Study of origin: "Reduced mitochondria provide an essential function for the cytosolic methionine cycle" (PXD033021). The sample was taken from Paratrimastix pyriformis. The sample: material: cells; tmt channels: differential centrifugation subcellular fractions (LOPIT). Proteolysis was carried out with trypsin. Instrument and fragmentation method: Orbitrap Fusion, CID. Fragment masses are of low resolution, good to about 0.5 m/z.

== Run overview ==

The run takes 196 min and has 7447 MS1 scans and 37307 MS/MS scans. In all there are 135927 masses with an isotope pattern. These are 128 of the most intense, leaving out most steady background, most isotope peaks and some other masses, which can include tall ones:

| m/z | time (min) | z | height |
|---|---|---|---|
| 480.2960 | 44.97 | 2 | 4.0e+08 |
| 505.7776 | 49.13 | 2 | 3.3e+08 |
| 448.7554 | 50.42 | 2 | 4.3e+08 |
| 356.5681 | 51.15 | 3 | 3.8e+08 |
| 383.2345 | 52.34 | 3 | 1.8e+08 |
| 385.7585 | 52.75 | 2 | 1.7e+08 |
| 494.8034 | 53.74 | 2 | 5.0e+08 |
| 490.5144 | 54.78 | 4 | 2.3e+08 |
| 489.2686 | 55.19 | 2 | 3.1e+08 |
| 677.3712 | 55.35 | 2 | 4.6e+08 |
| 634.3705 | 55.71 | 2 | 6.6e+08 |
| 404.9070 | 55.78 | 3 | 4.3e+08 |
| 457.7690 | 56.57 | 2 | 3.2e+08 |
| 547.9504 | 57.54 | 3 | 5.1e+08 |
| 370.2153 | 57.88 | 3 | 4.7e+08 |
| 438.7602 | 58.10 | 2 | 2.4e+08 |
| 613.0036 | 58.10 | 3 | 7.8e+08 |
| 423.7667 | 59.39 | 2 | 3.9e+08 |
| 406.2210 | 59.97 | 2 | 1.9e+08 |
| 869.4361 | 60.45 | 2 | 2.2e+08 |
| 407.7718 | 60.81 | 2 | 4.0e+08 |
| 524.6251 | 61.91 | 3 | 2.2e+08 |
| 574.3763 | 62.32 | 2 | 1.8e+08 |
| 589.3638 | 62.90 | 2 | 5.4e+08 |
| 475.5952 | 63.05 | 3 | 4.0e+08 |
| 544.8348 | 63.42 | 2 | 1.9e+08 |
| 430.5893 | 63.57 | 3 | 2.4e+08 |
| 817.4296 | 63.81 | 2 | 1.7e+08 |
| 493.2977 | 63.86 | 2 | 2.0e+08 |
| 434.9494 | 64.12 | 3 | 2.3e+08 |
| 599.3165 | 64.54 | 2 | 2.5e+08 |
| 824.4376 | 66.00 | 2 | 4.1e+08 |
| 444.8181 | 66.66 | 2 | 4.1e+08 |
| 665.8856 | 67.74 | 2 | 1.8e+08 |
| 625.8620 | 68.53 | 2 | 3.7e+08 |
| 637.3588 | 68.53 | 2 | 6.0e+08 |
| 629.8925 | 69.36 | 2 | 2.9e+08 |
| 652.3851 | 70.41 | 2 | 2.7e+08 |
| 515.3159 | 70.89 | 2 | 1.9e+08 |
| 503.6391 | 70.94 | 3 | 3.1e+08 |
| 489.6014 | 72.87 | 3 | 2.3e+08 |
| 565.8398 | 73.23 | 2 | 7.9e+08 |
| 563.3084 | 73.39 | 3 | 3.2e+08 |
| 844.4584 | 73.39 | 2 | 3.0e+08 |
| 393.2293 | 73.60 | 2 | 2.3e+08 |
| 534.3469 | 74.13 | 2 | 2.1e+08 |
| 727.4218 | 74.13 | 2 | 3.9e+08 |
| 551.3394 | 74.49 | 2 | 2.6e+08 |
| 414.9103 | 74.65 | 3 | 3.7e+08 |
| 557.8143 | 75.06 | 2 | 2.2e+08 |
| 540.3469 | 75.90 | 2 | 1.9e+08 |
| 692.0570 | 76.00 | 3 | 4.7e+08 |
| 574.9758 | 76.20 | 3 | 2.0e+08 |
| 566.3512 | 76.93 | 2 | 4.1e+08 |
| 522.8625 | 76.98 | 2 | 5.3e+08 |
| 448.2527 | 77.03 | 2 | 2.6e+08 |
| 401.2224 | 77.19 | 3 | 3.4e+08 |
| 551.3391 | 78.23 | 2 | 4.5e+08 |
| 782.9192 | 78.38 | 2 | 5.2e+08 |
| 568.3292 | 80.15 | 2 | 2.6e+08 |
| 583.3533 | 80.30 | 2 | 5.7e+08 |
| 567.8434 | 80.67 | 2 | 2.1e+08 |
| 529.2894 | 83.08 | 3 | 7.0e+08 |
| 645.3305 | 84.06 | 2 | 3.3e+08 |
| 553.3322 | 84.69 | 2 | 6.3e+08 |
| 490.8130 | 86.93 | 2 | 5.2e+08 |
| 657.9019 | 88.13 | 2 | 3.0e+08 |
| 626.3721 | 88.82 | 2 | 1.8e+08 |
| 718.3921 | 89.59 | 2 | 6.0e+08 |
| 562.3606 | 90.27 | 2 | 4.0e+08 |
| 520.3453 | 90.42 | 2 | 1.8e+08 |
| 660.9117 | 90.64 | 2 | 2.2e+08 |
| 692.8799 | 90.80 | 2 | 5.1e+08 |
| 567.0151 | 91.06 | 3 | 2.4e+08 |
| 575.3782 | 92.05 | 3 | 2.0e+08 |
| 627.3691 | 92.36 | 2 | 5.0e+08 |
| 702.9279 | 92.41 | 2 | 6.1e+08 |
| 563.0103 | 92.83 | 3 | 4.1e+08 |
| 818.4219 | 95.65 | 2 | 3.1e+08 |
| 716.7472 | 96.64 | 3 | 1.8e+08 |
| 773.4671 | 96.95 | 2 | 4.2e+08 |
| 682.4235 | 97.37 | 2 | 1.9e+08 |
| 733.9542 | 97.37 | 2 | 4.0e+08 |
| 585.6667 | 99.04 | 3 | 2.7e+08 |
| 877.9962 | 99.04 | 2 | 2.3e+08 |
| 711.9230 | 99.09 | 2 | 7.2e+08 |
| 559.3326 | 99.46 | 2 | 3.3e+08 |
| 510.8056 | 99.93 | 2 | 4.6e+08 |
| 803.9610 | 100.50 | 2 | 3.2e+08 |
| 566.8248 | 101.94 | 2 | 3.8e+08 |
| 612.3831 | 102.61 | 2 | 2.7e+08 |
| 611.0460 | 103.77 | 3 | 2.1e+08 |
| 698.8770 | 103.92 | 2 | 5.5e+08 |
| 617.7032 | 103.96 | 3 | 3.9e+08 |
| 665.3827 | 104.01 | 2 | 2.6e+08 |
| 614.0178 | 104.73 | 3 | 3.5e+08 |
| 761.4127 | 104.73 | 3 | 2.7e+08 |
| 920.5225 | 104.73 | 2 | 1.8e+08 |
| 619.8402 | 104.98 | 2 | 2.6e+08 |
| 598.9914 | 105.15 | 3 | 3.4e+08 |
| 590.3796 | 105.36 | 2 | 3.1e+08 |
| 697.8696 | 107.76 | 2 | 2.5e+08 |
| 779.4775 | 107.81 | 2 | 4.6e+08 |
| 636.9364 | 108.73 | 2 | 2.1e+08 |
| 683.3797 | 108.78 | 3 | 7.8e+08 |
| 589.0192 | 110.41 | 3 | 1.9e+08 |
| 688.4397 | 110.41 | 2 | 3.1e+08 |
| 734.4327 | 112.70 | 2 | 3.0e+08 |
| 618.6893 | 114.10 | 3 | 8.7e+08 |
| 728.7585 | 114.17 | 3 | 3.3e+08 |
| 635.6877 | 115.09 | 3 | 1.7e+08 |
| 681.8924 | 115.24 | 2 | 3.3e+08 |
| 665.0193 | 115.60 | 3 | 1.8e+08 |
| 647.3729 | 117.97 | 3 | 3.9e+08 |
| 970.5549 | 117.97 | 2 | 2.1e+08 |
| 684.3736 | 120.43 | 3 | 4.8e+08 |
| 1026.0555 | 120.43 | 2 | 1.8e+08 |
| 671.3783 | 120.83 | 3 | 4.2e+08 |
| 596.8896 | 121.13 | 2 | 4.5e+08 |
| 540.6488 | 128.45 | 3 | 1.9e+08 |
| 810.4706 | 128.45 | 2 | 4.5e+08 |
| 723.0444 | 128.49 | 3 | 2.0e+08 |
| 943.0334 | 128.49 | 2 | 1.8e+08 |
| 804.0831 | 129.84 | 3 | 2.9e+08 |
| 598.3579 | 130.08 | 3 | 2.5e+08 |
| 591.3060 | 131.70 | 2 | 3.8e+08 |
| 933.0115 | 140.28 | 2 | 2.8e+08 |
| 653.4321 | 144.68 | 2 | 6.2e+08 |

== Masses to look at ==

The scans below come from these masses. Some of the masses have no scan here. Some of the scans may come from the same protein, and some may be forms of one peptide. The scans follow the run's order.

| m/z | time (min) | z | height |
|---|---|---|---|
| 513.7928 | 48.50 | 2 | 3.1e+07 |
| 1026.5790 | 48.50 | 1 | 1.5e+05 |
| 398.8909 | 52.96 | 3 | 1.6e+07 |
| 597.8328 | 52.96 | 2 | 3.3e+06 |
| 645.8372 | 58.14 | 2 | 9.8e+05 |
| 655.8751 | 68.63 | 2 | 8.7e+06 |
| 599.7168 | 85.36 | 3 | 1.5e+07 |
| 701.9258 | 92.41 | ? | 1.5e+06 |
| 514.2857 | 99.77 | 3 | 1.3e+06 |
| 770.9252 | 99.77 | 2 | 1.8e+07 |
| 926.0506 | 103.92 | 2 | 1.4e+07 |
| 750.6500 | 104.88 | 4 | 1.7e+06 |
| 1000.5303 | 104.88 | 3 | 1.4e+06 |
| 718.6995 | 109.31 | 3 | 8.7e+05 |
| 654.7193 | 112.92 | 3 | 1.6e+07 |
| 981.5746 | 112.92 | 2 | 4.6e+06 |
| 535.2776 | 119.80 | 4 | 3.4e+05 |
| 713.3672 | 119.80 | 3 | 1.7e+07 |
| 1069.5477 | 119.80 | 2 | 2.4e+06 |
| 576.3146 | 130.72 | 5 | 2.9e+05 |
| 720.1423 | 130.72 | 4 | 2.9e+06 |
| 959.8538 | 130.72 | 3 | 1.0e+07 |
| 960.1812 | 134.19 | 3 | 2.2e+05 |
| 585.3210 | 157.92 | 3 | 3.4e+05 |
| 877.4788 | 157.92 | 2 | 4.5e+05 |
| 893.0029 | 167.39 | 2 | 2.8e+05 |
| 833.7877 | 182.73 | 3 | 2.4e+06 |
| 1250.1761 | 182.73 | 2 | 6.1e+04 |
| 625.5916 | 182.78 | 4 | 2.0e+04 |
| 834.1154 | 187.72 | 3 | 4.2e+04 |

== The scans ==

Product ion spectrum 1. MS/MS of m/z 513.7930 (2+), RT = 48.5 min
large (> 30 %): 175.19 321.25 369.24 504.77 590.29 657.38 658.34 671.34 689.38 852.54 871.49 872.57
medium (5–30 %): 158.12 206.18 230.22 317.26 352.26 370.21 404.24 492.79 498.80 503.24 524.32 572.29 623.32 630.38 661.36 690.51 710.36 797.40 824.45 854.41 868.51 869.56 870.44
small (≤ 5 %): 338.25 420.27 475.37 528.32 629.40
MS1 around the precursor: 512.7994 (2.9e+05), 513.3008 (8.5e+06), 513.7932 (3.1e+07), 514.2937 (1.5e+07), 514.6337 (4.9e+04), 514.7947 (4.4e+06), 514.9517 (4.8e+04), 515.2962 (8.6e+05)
Labelled peaks:
* 175.19 = y1 +R
* 338.25 = y2 +Y
* 524.32 = y4 +SV
* 623.32 = y5 +V
* 710.36 = y6 +S
* 317.26 = b1 +(+229.16)-S
* 404.24 = b2 +S
* 503.24 = b3 +V
* 590.29 = b4 +S
* 689.38 = b5 +V
* 852.54 = b6 +Y
* 158.12 = y1-NH3
* 420.27 = y3-NH3
* 572.29 = b4-H2O
* 671.34 = b5-H2O
* 475.37 = a3
* 661.36 = a5
* 824.45 = a6
* 504.77 = parent-H2O++
* 690.51 = b5 M+1
Sequence: (+229.16)-SSVSVYR - confident
From: Narbonolide/10-deoxymethynolide synthase PikA1 (PAPYR_8948, A0ABQ8U9J5)

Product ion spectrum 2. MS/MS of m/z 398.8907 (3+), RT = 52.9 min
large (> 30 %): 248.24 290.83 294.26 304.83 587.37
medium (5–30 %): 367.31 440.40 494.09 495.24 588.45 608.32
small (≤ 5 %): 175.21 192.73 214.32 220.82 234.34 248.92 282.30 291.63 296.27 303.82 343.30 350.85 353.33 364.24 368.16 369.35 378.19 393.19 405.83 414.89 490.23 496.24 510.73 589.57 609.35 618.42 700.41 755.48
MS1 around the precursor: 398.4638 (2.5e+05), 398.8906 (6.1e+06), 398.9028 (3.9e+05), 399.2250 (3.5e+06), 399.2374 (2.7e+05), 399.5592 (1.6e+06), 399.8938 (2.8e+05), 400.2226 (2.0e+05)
Labelled peaks:
* 490.23 = y3 +WER
* 587.37 = y4 +P
* 294.26 = y4++
* 367.31 = b1 +(+229.16)-H
* 495.24 = b2 +Q
* 248.24 = b2++
* 608.32 = b3 +I
* 304.83 = b3++
* 510.73 = b6++ +PWE
* 368.16 = b1 M+1
* 496.24 = b2 M+1
* 588.45 = y4 M+1
* 609.35 = b3 M+1
Sequence: (+229.16)-HQIPWER - confident
From: Narbonolide/10-deoxymethynolide synthase PikA1 (PAPYR_8948, A0ABQ8U9J5)

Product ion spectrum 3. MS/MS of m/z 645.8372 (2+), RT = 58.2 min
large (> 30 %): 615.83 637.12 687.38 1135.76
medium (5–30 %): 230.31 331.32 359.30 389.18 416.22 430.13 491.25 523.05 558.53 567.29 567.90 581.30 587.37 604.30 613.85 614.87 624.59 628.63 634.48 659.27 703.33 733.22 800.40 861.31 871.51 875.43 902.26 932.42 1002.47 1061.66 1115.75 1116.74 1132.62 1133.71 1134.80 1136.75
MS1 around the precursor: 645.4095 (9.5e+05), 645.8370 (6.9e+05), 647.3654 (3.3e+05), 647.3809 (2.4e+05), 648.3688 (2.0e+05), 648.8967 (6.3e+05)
Labelled peaks:
* 491.25 = y4
* 604.30 = y5 +L
* 733.22 = y6 +E
* 861.31 = y7 +Q
* 932.42 = y8 +A
* 359.30 = b1 +(+229.16)-E
* 430.13 = b2 +A
* 558.53 = b3 +Q
* 687.38 = b4 +E
* 800.40 = b5 +L
* 871.51 = b6 +A
* 1002.47 = b7 +M
* 1116.74 = b8 +N
* 587.37 = y5-NH3
* 331.32 = a1
* 659.27 = a4
* 637.12 = parent-H2O++
Sequence: (+229.16)-EAQELAMNR - confident
From: Narbonolide/10-deoxymethynolide synthase PikA1 (PAPYR_8948, A0ABQ8U9J5)

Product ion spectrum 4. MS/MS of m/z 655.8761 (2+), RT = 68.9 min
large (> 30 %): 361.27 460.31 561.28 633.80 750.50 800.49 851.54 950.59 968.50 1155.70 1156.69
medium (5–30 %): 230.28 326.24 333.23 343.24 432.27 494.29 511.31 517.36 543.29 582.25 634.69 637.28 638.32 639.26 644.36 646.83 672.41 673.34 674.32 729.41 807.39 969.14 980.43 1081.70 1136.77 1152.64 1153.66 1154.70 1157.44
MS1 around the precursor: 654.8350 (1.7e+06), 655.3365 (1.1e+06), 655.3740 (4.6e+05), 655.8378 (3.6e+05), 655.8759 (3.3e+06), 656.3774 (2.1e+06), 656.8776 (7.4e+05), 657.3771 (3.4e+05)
Labelled peaks:
* 343.24 = y3 +PAR
* 511.31 = y5 +PA
* 582.25 = y6 +A
* 750.50 = y8 +PA
* 851.54 = y9 +T
* 950.59 = y10 +V
* 361.27 = b1 +(+229.16)-M
* 460.31 = b2 +V
* 561.28 = b3 +T
* 729.41 = b5 +PA
* 800.49 = b6 +A
* 968.50 = b8 +PA
* 1136.77 = b10 +PA
* 326.24 = y3-NH3
* 494.29 = y5-NH3
* 543.29 = b3-H2O
* 333.23 = a1
* 432.27 = a2
* 646.83 = parent-H2O++
Sequence: (+229.16)-MVTPAAPAPAR - confident
From: Narbonolide/10-deoxymethynolide synthase PikA1 (PAPYR_8948, A0ABQ8U9J5)

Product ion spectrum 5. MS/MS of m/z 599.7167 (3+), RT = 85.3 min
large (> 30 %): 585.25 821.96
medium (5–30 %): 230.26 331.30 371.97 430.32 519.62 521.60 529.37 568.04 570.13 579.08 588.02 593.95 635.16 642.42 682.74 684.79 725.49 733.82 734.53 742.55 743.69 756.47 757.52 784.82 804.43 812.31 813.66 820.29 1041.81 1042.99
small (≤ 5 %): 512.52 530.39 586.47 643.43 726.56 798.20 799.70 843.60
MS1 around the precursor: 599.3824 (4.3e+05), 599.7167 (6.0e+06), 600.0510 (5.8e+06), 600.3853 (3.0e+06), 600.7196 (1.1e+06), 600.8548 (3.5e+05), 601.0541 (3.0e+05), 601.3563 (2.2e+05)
Labelled peaks:
* 742.55 = y4
* 371.97 = y4++
* 843.60 = y5 +T
* 1041.81 = y7 +PT
* 521.60 = y7++
* 635.16 = y9++ +LN
* 684.79 = y10++ +V
* 331.30 = b1 +(+229.16)-T
* 430.32 = b2 +V
* 529.37 = b3 +V
* 642.42 = b4 +L
* 756.47 = b5 +N
* 812.31 = b11++
* 512.52 = y7-H2O++
* 568.04 = b9-H2O++
* 725.49 = y4-NH3 or y11-NH3++
* 593.95 = parent-H2O+++
* 530.39 = b3 M+1
* 643.43 = b4 M+1
* 743.69 = y4 M+1
* 757.52 = b5 M+1
* 1042.99 = y7 M+1
Sequence: (+229.16)-TVVLNPTTPLK(+229.16)R - confident
From: Narbonolide/10-deoxymethynolide synthase PikA1 (PAPYR_8948, A0ABQ8U9J5)

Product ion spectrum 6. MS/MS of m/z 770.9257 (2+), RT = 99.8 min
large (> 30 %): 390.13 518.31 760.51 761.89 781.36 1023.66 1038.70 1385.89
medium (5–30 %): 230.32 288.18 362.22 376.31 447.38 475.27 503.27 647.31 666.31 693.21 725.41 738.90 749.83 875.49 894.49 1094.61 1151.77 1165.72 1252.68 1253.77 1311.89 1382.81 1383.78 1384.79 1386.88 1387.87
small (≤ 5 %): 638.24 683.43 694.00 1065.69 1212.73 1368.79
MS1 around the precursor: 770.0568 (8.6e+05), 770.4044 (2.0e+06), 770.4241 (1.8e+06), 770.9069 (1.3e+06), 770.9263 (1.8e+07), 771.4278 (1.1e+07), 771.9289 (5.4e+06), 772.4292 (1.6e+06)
Labelled peaks:
* 376.31 = y1 +K(+229.16)
* 447.38 = y2 +A
* 518.31 = y3 +A
* 647.31 = y4 +E
* 760.51 = y5 +L
* 875.49 = y6 +D
* 1038.70 = y7 +Y
* 1151.77 = y8 +L
* 390.13 = b1 +(+229.16)-C(+57.02)
* 503.27 = b2 +L
* 666.31 = b3 +Y
* 781.36 = b4 +D
* 894.49 = b5 +L
* 1023.66 = b6 +E
* 1094.61 = b7 +A
* 1165.72 = b8 +A
* 362.22 = a1
* 475.27 = a2
* 638.24 = a3
* 761.89 = parent-H2O++
Sequence: (+229.16)-C(+57.02)LYDLEAAK(+229.16) - confident
From: Narbonolide/10-deoxymethynolide synthase PikA1 (PAPYR_8948, A0ABQ8U9J5)

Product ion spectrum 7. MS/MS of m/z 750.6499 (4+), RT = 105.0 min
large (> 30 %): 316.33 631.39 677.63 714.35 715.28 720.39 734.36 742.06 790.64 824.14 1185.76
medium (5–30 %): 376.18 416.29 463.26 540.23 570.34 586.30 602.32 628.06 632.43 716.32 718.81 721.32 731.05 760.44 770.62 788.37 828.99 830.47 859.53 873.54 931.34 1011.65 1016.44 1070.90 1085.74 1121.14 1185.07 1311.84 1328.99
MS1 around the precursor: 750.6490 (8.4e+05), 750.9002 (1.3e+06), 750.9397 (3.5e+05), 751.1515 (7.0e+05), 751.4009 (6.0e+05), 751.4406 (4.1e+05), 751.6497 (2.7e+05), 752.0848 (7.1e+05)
Labelled peaks:
* 376.18 = y1 +K(+229.16)
* 463.26 = y2 +S
* 631.39 = y4 +PA
* 316.33 = y4++
* 760.44 = y5 +E
* 859.53 = y6 +V
* 731.05 = y9++ +DEK(+229.16)
* 824.14 = y10++ +W
* 873.54 = y11++ +V
* 931.34 = y12++ +D
* 602.32 = b3 +(+229.16)-C(+57.02)PD
* 715.28 = b4 +L
* 1011.65 = b7 +PAQ
* 570.34 = b8++ +Q
* 628.06 = b9++ +D
* 677.63 = b10++ +V
* 770.62 = b11++ +W
* 1070.90 = b14++ +DEK(+229.16)
* 1185.07 = b16++ +VE
* 1085.74 = y15-H2O++
* 632.43 = y4 M+1
* 716.32 = b4 M+1
Sequence: (+229.16)-C(+57.02)PDLPAQQDVWDEK(+229.16)VEPASK(+229.16) - confident
From: Narbonolide/10-deoxymethynolide synthase PikA1 (PAPYR_8948, A0ABQ8U9J5)

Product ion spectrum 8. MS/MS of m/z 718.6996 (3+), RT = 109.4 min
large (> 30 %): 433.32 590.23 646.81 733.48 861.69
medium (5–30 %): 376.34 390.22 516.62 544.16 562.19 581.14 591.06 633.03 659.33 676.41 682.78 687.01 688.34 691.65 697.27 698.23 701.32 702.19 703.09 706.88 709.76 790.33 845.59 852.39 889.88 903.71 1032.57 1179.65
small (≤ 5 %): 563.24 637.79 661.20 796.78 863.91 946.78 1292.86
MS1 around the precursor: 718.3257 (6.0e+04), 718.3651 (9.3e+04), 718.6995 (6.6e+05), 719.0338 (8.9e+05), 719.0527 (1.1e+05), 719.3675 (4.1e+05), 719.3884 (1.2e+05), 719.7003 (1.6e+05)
Labelled peaks:
* 376.34 = y1 +K(+229.16)
* 433.32 = y2 +G
* 676.41 = y4 +NE
* 733.48 = y5 +G
* 682.78 = y10++
* 661.20 = b4
* 790.33 = b5 +E
* 903.71 = b6 +L
* 1032.57 = b7 +E
* 1179.65 = b8 +M(+15.99)
* 1292.86 = b9 +L
* 646.81 = b9++
* 796.78 = b12++ +EGN
* 861.69 = b13++ +E
* 889.88 = b14++ +G
* 659.33 = y4-NH3
* 845.59 = y6-NH3
* 637.79 = b9-H2O++
* 852.39 = b13-H2O++
* 562.19 = y3 or y8++
* 590.23 = b8++ or b3
Sequence: (+229.16)-ISC(+57.02)AELEM(+15.99)LEGNEGK(+229.16) - confident
From: Narbonolide/10-deoxymethynolide synthase PikA1 (PAPYR_8948, A0ABQ8U9J5)

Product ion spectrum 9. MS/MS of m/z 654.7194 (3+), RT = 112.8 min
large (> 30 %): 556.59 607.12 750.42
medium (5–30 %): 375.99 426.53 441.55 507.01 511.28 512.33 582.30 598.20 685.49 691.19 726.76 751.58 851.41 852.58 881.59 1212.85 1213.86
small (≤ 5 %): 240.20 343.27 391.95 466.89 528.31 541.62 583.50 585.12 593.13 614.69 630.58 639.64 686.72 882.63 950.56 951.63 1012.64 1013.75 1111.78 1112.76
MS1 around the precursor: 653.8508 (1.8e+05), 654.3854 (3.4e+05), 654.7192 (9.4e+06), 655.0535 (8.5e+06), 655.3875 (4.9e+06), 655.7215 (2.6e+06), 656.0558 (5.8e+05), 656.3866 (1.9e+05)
Compared with scan 4, the neutral mass is about 651.40 Da heavier. Recurring here: scan 4's y3, y5, y6, y8, y9 and y10. Moved by the same mass: that scan's b1 to 1012.64 (b8 here), b2 to 1111.78 (b9 here), b3 to 1212.85 (b10 here).
Labelled peaks:
* 343.27 = y3 +PAR
* 511.28 = y5 +PA
* 582.30 = y6 +A
* 750.42 = y8 +PA
* 375.99 = y8++
* 851.41 = y9 +T
* 426.53 = y9++
* 950.56 = y10 +V
* 639.64 = y13++ +PVM
* 685.49 = b5
* 881.59 = b7 +PV
* 441.55 = b7++
* 1012.64 = b8 +M
* 507.01 = b8++
* 1111.78 = b9 +V
* 556.59 = b9++
* 1212.85 = b10 +T
* 607.12 = b10++
* 691.19 = b12++ +PA
* 726.76 = b13++ +A
* 512.33 = y5 M+1
* 583.50 = y6 M+1
* 751.58 = y8 M+1
* 882.63 = b7 M+1
* 1013.75 = b8 M+1
* 1112.76 = b9 M+1
* 1213.86 = b10 M+1
Sequence: (+229.16)-TIVAAPVMVTPAAPAPAR - confident
From: Narbonolide/10-deoxymethynolide synthase PikA1 (PAPYR_8948, A0ABQ8U9J5)

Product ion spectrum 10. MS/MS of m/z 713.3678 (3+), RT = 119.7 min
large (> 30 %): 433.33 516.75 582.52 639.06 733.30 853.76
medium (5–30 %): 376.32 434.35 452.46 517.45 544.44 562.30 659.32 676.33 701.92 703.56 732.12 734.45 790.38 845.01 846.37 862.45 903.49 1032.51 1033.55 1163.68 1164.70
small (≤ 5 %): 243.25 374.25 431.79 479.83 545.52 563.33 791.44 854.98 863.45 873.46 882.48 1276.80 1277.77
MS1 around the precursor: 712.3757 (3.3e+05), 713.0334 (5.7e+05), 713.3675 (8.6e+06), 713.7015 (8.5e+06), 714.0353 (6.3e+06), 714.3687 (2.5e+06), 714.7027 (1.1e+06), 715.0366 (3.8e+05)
Compared with scan 8, this peptide measures about 16.00 Da lighter. Recurring here: scan 8's b5, b6, b7, y1, y2, y4 and y5. Shifted by that mass, divided by the ion's charge: scan 8's b8 to 1163.68, b9 to 1276.80, b9++ to 639.06, b13++ to 853.76.
Labelled peaks:
* 376.32 = y1 +K(+229.16)
* 433.33 = y2 +G
* 562.30 = y3 +E
* 676.33 = y4 +N
* 733.30 = y5 +G
* 862.45 = y6 +E
* 431.79 = y6++
* 790.38 = b5
* 903.49 = b6 +L
* 1032.51 = b7 +E
* 516.75 = b7++
* 1163.68 = b8 +M
* 582.52 = b8++
* 1276.80 = b9 +L
* 639.06 = b9++
* 703.56 = b10++ +E
* 732.12 = b11++ +G
* 853.76 = b13++ +NE
* 544.44 = y3-H2O
* 659.32 = y4-NH3
* 434.35 = y2 M+1
* 563.33 = y3 M+1
* 734.45 = y5 M+1
* 791.44 = b5 M+1
* 863.45 = y6 M+1
* 1033.55 = b7 M+1
Sequence: (+229.16)-ISC(+57.02)AELEMLEGNEGK(+229.16) - confident
From: Narbonolide/10-deoxymethynolide synthase PikA1 (PAPYR_8948, A0ABQ8U9J5)

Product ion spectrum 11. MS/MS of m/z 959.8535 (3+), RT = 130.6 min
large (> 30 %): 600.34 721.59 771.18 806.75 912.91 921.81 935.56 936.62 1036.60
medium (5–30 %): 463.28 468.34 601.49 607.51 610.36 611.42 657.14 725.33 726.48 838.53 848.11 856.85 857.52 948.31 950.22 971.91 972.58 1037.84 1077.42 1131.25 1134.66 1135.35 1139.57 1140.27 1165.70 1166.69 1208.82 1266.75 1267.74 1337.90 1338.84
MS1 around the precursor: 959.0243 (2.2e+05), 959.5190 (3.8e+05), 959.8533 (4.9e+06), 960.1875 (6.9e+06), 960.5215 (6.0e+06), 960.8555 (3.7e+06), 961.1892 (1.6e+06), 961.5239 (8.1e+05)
Labelled peaks:
* 463.28 = y2 +SK(+229.16)
* 610.36 = y3 +F
* 725.33 = y4 +D
* 838.53 = y5 +I
* 935.56 = y6 +P
* 1036.60 = y7 +T
* 1165.70 = y8 +E
* 1266.75 = y9 +T
* 1337.90 = y10 +A
* 1139.57 = y19++
* 600.34 = b3 +(+229.16)-RVD
* 607.51 = b9++
* 657.14 = b10++ +V
* 721.59 = b11++ +E
* 771.18 = b12++ +V
* 806.75 = b13++ +A
* 856.85 = b14++ +T
* 921.81 = b15++ +E
* 971.91 = b16++ +T
* 1077.42 = b18++ +PI
* 1134.66 = b19++ +D
* 848.11 = b14-H2O++
* 468.34 = b2-NH3 or y6++
* 601.49 = b3 M+1
* 611.42 = y3 M+1
* 726.48 = y4 M+1
* 936.62 = y6 M+1
* 1166.69 = y8 M+1
* 1267.74 = y9 M+1
* 1338.84 = y10 M+1
Sequence: (+229.16)-RVDPSQIGMVEVATETPIDFSK(+229.16) - confident
From: Narbonolide/10-deoxymethynolide synthase PikA1 (PAPYR_8948, A0ABQ8U9J5)

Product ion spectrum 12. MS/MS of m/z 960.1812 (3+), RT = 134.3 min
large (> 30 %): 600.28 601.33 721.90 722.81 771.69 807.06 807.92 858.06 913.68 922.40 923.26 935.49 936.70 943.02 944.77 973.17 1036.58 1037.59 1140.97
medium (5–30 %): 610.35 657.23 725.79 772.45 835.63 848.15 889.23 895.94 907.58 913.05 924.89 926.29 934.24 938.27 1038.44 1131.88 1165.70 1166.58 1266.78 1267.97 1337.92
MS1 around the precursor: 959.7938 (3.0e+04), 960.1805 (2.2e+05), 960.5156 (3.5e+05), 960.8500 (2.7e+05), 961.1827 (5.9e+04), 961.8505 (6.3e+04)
Against scan 11, the neutral mass is about 0.98 Da heavier. The peaks in common include that scan's b11++, b13++, y3, y6, y7, y8, y9 and y10.
Labelled peaks:
* 610.35 = y3 +FSK(+229.16)
* 935.49 = y6 +PID
* 1036.58 = y7 +T
* 1165.70 = y8 +E
* 1266.78 = y9 +T
* 1337.92 = y10 +A
* 600.28 = b3 +(+229.16)-RVD
* 657.23 = b10++
* 721.90 = b11++ +E
* 771.69 = b12++ +V
* 807.06 = b13++ +A
* 922.40 = b15++ +TE
* 913.05 = b15-H2O++
* 1166.58 = y8 M+1
Sequence: (+229.16)-RVDPSQ(+0.98)IGMVEVATETPIDFSK(+229.16) - fairly confident
From: Narbonolide/10-deoxymethynolide synthase PikA1 (PAPYR_8948, A0ABQ8U9J5)

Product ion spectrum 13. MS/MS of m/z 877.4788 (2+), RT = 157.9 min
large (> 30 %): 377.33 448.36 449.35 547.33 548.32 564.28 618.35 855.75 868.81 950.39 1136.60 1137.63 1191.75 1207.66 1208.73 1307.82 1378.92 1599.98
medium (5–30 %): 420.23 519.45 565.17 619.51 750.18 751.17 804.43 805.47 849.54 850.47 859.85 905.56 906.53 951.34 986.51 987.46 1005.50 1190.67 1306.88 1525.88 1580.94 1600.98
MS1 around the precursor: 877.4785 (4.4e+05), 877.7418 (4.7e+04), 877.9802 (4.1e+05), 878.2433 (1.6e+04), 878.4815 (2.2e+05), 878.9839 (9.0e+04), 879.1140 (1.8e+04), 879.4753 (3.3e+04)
Labelled peaks:
* 564.28 = y4
* 750.18 = y6 +GE
* 849.54 = y7 +V
* 950.39 = y8 +T
* 1136.60 = y9 +W
* 1207.66 = y10 +A
* 1306.88 = y11 +V
* 377.33 = b1 +(+229.16)-F
* 448.36 = b2 +A
* 547.33 = b3 +V
* 618.35 = b4 +A
* 804.43 = b5 +W
* 905.56 = b6 +T
* 1190.67 = b9 +VGE
* 986.51 = b7-H2O
* 420.23 = a2
* 519.45 = a3
* 868.81 = parent-H2O++
* 619.51 = b4 M+1
* 751.17 = y6 M+1
* 951.34 = y8 M+1
* 987.46 = b7-H2O M+1
Sequence: (+229.16)-FAVAWTVGEFLER - confident
From: Narbonolide/10-deoxymethynolide synthase PikA1 (PAPYR_8948, A0ABQ8U9J5)

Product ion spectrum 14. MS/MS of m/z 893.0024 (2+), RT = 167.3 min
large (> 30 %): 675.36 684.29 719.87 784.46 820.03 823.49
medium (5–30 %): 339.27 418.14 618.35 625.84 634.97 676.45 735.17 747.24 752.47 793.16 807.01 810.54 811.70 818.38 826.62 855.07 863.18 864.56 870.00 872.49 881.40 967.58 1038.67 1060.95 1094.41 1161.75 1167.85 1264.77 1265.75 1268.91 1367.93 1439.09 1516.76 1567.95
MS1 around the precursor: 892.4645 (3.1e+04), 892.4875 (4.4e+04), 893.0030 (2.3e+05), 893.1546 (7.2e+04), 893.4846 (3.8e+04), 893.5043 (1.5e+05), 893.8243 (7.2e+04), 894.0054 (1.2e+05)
Labelled peaks:
* 418.14 = y4
* 618.35 = y6 +TV
* 747.24 = y7 +E
* 818.38 = y8 +A
* 967.58 = b7
* 1038.67 = b8 +A
* 1167.85 = b9 +E
* 1268.91 = b10 +T
* 1367.93 = b11 +V
* 1439.09 = b12 +A
* 1567.95 = b13 +E
Sequence: (+229.16)-LGLVQQVAETVAEAQ - fairly confident
From: Narbonolide/10-deoxymethynolide synthase PikA1 (PAPYR_8948, A0ABQ8U9J5)

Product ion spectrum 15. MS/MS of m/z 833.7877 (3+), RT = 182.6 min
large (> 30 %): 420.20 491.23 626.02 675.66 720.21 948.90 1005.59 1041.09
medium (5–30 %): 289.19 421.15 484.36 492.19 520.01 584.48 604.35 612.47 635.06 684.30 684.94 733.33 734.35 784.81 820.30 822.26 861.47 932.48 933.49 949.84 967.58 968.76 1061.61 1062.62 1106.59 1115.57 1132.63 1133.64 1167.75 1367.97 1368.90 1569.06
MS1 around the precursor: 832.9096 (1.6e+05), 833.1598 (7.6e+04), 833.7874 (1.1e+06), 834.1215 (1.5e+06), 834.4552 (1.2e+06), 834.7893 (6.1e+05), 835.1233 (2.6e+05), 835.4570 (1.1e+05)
Against scan 14, the neutral mass is about 714.35 Da heavier. Shared peaks include that scan's b7, b9 and b11. Shifted by that mass: that scan's y4 to 1132.63 (y10 here).
Labelled peaks:
* 289.19 = y2 +NR
* 420.20 = y3 +M
* 491.23 = y4 +A
* 604.35 = y5 +L
* 733.33 = y6 +E
* 861.47 = y7 +Q
* 932.48 = y8 +A
* 1061.61 = y9 +E
* 1132.63 = y10 +A
* 612.47 = b4
* 967.58 = b7 +QQV
* 484.36 = b7++
* 520.01 = b8++ +A
* 1167.75 = b9 +E
* 635.06 = b10++ +T
* 1367.97 = b11 +V
* 684.30 = b11++
* 720.21 = b12++ +A
* 784.81 = b13++ +E
* 820.30 = b14++ +A
* 948.90 = b16++ +QE
* 1106.59 = b19++ +LAM
* 1115.57 = y10-NH3
* 626.02 = b10-H2O++
* 675.66 = b11-H2O++
* 421.15 = y3 M+1
* 492.19 = y4 M+1
* 734.35 = y6 M+1
* 933.49 = y8 M+1
* 968.76 = b7 M+1
* 1062.62 = y9 M+1
* 1133.64 = y10 M+1
Sequence: (+229.16)-LGLVQQVAETVAEAQELAMNR - confident
From: Narbonolide/10-deoxymethynolide synthase PikA1 (PAPYR_8948, A0ABQ8U9J5)

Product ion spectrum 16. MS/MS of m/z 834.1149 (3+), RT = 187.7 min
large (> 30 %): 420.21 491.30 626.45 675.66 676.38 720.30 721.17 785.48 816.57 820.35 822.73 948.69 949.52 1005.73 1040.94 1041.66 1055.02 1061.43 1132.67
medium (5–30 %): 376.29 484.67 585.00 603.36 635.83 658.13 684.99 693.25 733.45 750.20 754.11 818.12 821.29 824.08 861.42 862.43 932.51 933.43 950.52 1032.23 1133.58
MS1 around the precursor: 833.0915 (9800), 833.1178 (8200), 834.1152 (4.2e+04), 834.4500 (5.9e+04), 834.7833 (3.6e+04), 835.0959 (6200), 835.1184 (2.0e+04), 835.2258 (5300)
Labelled peaks:
* 420.21 = y3 +MNR
* 491.30 = y4 +A
* 733.45 = y6 +EL
* 861.42 = y7 +Q
* 932.51 = y8 +A
* 1061.43 = y9 +E
* 1132.67 = y10 +A
* 816.57 = y15++
* 585.00 = b9++
* 635.83 = b10++ +T
* 684.99 = b11++ +V
* 720.30 = b12++ +A
* 820.35 = b14++ +EA
* 1005.73 = b17++ +QEL
* 1040.94 = b18++ +A
* 626.45 = b10-H2O++
* 1032.23 = b18-H2O++
* 1133.58 = y10 M+1
Sequence: (+229.16)-LGLVQ(+0.98)QVAETVAEAQELAMNR - tentative or (+229.16)-LGLVQQ(+0.98)VAETVAEAQELAMNR - tentative
From: Narbonolide/10-deoxymethynolide synthase PikA1 (PAPYR_8948, A0ABQ8U9J5)

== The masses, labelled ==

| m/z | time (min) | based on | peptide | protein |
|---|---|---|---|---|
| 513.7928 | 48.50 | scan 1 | (+229.16)-SSVSVYR | Narbonolide/10-deoxymethynolide synthase PikA1 (A0ABQ8U9J5) |
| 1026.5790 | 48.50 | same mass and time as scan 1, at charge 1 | (+229.16)-SSVSVYR | Narbonolide/10-deoxymethynolide synthase PikA1 (A0ABQ8U9J5) |
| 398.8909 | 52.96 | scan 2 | (+229.16)-HQIPWER | Narbonolide/10-deoxymethynolide synthase PikA1 (A0ABQ8U9J5) |
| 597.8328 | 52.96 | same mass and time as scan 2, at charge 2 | (+229.16)-HQIPWER | Narbonolide/10-deoxymethynolide synthase PikA1 (A0ABQ8U9J5) |
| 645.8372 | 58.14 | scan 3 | (+229.16)-EAQELAMNR | Narbonolide/10-deoxymethynolide synthase PikA1 (A0ABQ8U9J5) |
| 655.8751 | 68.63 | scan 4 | (+229.16)-MVTPAAPAPAR | Narbonolide/10-deoxymethynolide synthase PikA1 (A0ABQ8U9J5) |
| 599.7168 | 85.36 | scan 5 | (+229.16)-TVVLNPTTPLK(+229.16)R | Narbonolide/10-deoxymethynolide synthase PikA1 (A0ABQ8U9J5) |
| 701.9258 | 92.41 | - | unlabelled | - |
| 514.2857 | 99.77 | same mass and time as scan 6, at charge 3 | (+229.16)-C(+57.02)LYDLEAAK(+229.16) | Narbonolide/10-deoxymethynolide synthase PikA1 (A0ABQ8U9J5) |
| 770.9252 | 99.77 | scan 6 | (+229.16)-C(+57.02)LYDLEAAK(+229.16) | Narbonolide/10-deoxymethynolide synthase PikA1 (A0ABQ8U9J5) |
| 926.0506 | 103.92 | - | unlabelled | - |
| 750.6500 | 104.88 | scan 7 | (+229.16)-C(+57.02)PDLPAQQDVWDEK(+229.16)VEPASK(+229.16) | Narbonolide/10-deoxymethynolide synthase PikA1 (A0ABQ8U9J5) |
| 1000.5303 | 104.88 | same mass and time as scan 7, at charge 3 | (+229.16)-C(+57.02)PDLPAQQDVWDEK(+229.16)VEPASK(+229.16) | Narbonolide/10-deoxymethynolide synthase PikA1 (A0ABQ8U9J5) |
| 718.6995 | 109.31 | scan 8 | (+229.16)-ISC(+57.02)AELEM(+15.99)LEGNEGK(+229.16) | Narbonolide/10-deoxymethynolide synthase PikA1 (A0ABQ8U9J5) |
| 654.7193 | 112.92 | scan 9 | (+229.16)-TIVAAPVMVTPAAPAPAR | Narbonolide/10-deoxymethynolide synthase PikA1 (A0ABQ8U9J5) |
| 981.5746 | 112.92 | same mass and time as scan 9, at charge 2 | (+229.16)-TIVAAPVMVTPAAPAPAR | Narbonolide/10-deoxymethynolide synthase PikA1 (A0ABQ8U9J5) |
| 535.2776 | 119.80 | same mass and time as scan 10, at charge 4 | (+229.16)-ISC(+57.02)AELEMLEGNEGK(+229.16) | Narbonolide/10-deoxymethynolide synthase PikA1 (A0ABQ8U9J5) |
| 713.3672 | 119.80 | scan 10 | (+229.16)-ISC(+57.02)AELEMLEGNEGK(+229.16) | Narbonolide/10-deoxymethynolide synthase PikA1 (A0ABQ8U9J5) |
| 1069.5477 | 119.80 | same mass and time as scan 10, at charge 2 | (+229.16)-ISC(+57.02)AELEMLEGNEGK(+229.16) | Narbonolide/10-deoxymethynolide synthase PikA1 (A0ABQ8U9J5) |
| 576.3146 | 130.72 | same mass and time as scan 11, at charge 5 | (+229.16)-RVDPSQIGMVEVATETPIDFSK(+229.16) | Narbonolide/10-deoxymethynolide synthase PikA1 (A0ABQ8U9J5) |
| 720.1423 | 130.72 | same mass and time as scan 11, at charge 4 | (+229.16)-RVDPSQIGMVEVATETPIDFSK(+229.16) | Narbonolide/10-deoxymethynolide synthase PikA1 (A0ABQ8U9J5) |
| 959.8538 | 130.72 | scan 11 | (+229.16)-RVDPSQIGMVEVATETPIDFSK(+229.16) | Narbonolide/10-deoxymethynolide synthase PikA1 (A0ABQ8U9J5) |
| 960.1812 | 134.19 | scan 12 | (+229.16)-RVDPSQ(+0.98)IGMVEVATETPIDFSK(+229.16) | Narbonolide/10-deoxymethynolide synthase PikA1 (A0ABQ8U9J5) |
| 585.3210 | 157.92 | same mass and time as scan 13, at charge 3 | (+229.16)-FAVAWTVGEFLER | Narbonolide/10-deoxymethynolide synthase PikA1 (A0ABQ8U9J5) |
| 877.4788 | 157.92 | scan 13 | (+229.16)-FAVAWTVGEFLER | Narbonolide/10-deoxymethynolide synthase PikA1 (A0ABQ8U9J5) |
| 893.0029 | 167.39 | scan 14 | (+229.16)-LGLVQQVAETVAEAQ | Narbonolide/10-deoxymethynolide synthase PikA1 (A0ABQ8U9J5) |
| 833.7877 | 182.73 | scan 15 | (+229.16)-LGLVQQVAETVAEAQELAMNR | Narbonolide/10-deoxymethynolide synthase PikA1 (A0ABQ8U9J5) |
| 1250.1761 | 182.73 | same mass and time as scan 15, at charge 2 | (+229.16)-LGLVQQVAETVAEAQELAMNR | Narbonolide/10-deoxymethynolide synthase PikA1 (A0ABQ8U9J5) |
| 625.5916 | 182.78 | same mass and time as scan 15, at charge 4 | (+229.16)-LGLVQQVAETVAEAQELAMNR | Narbonolide/10-deoxymethynolide synthase PikA1 (A0ABQ8U9J5) |
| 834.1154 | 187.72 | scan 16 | (+229.16)-LGLVQ(+0.98)QVAETVAEAQELAMNR (site uncertain) | Narbonolide/10-deoxymethynolide synthase PikA1 (A0ABQ8U9J5) |

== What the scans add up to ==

- Scans 1, 2, 3, 4, 5, 6, 7, 8, 9, 10, 11, 12, 13, 14, 15 and 16: 13 peptides of Narbonolide/10-deoxymethynolide synthase PikA1 (PAPYR_8948, A0ABQ8U9J5). These scans cover residues 6573-6593, 6607-6613, 6718-6732, 6766-6772, 6954-6982, 7179-7190, 7209-7221, 7254-7271 and 7342-7363 of its 17079 residues.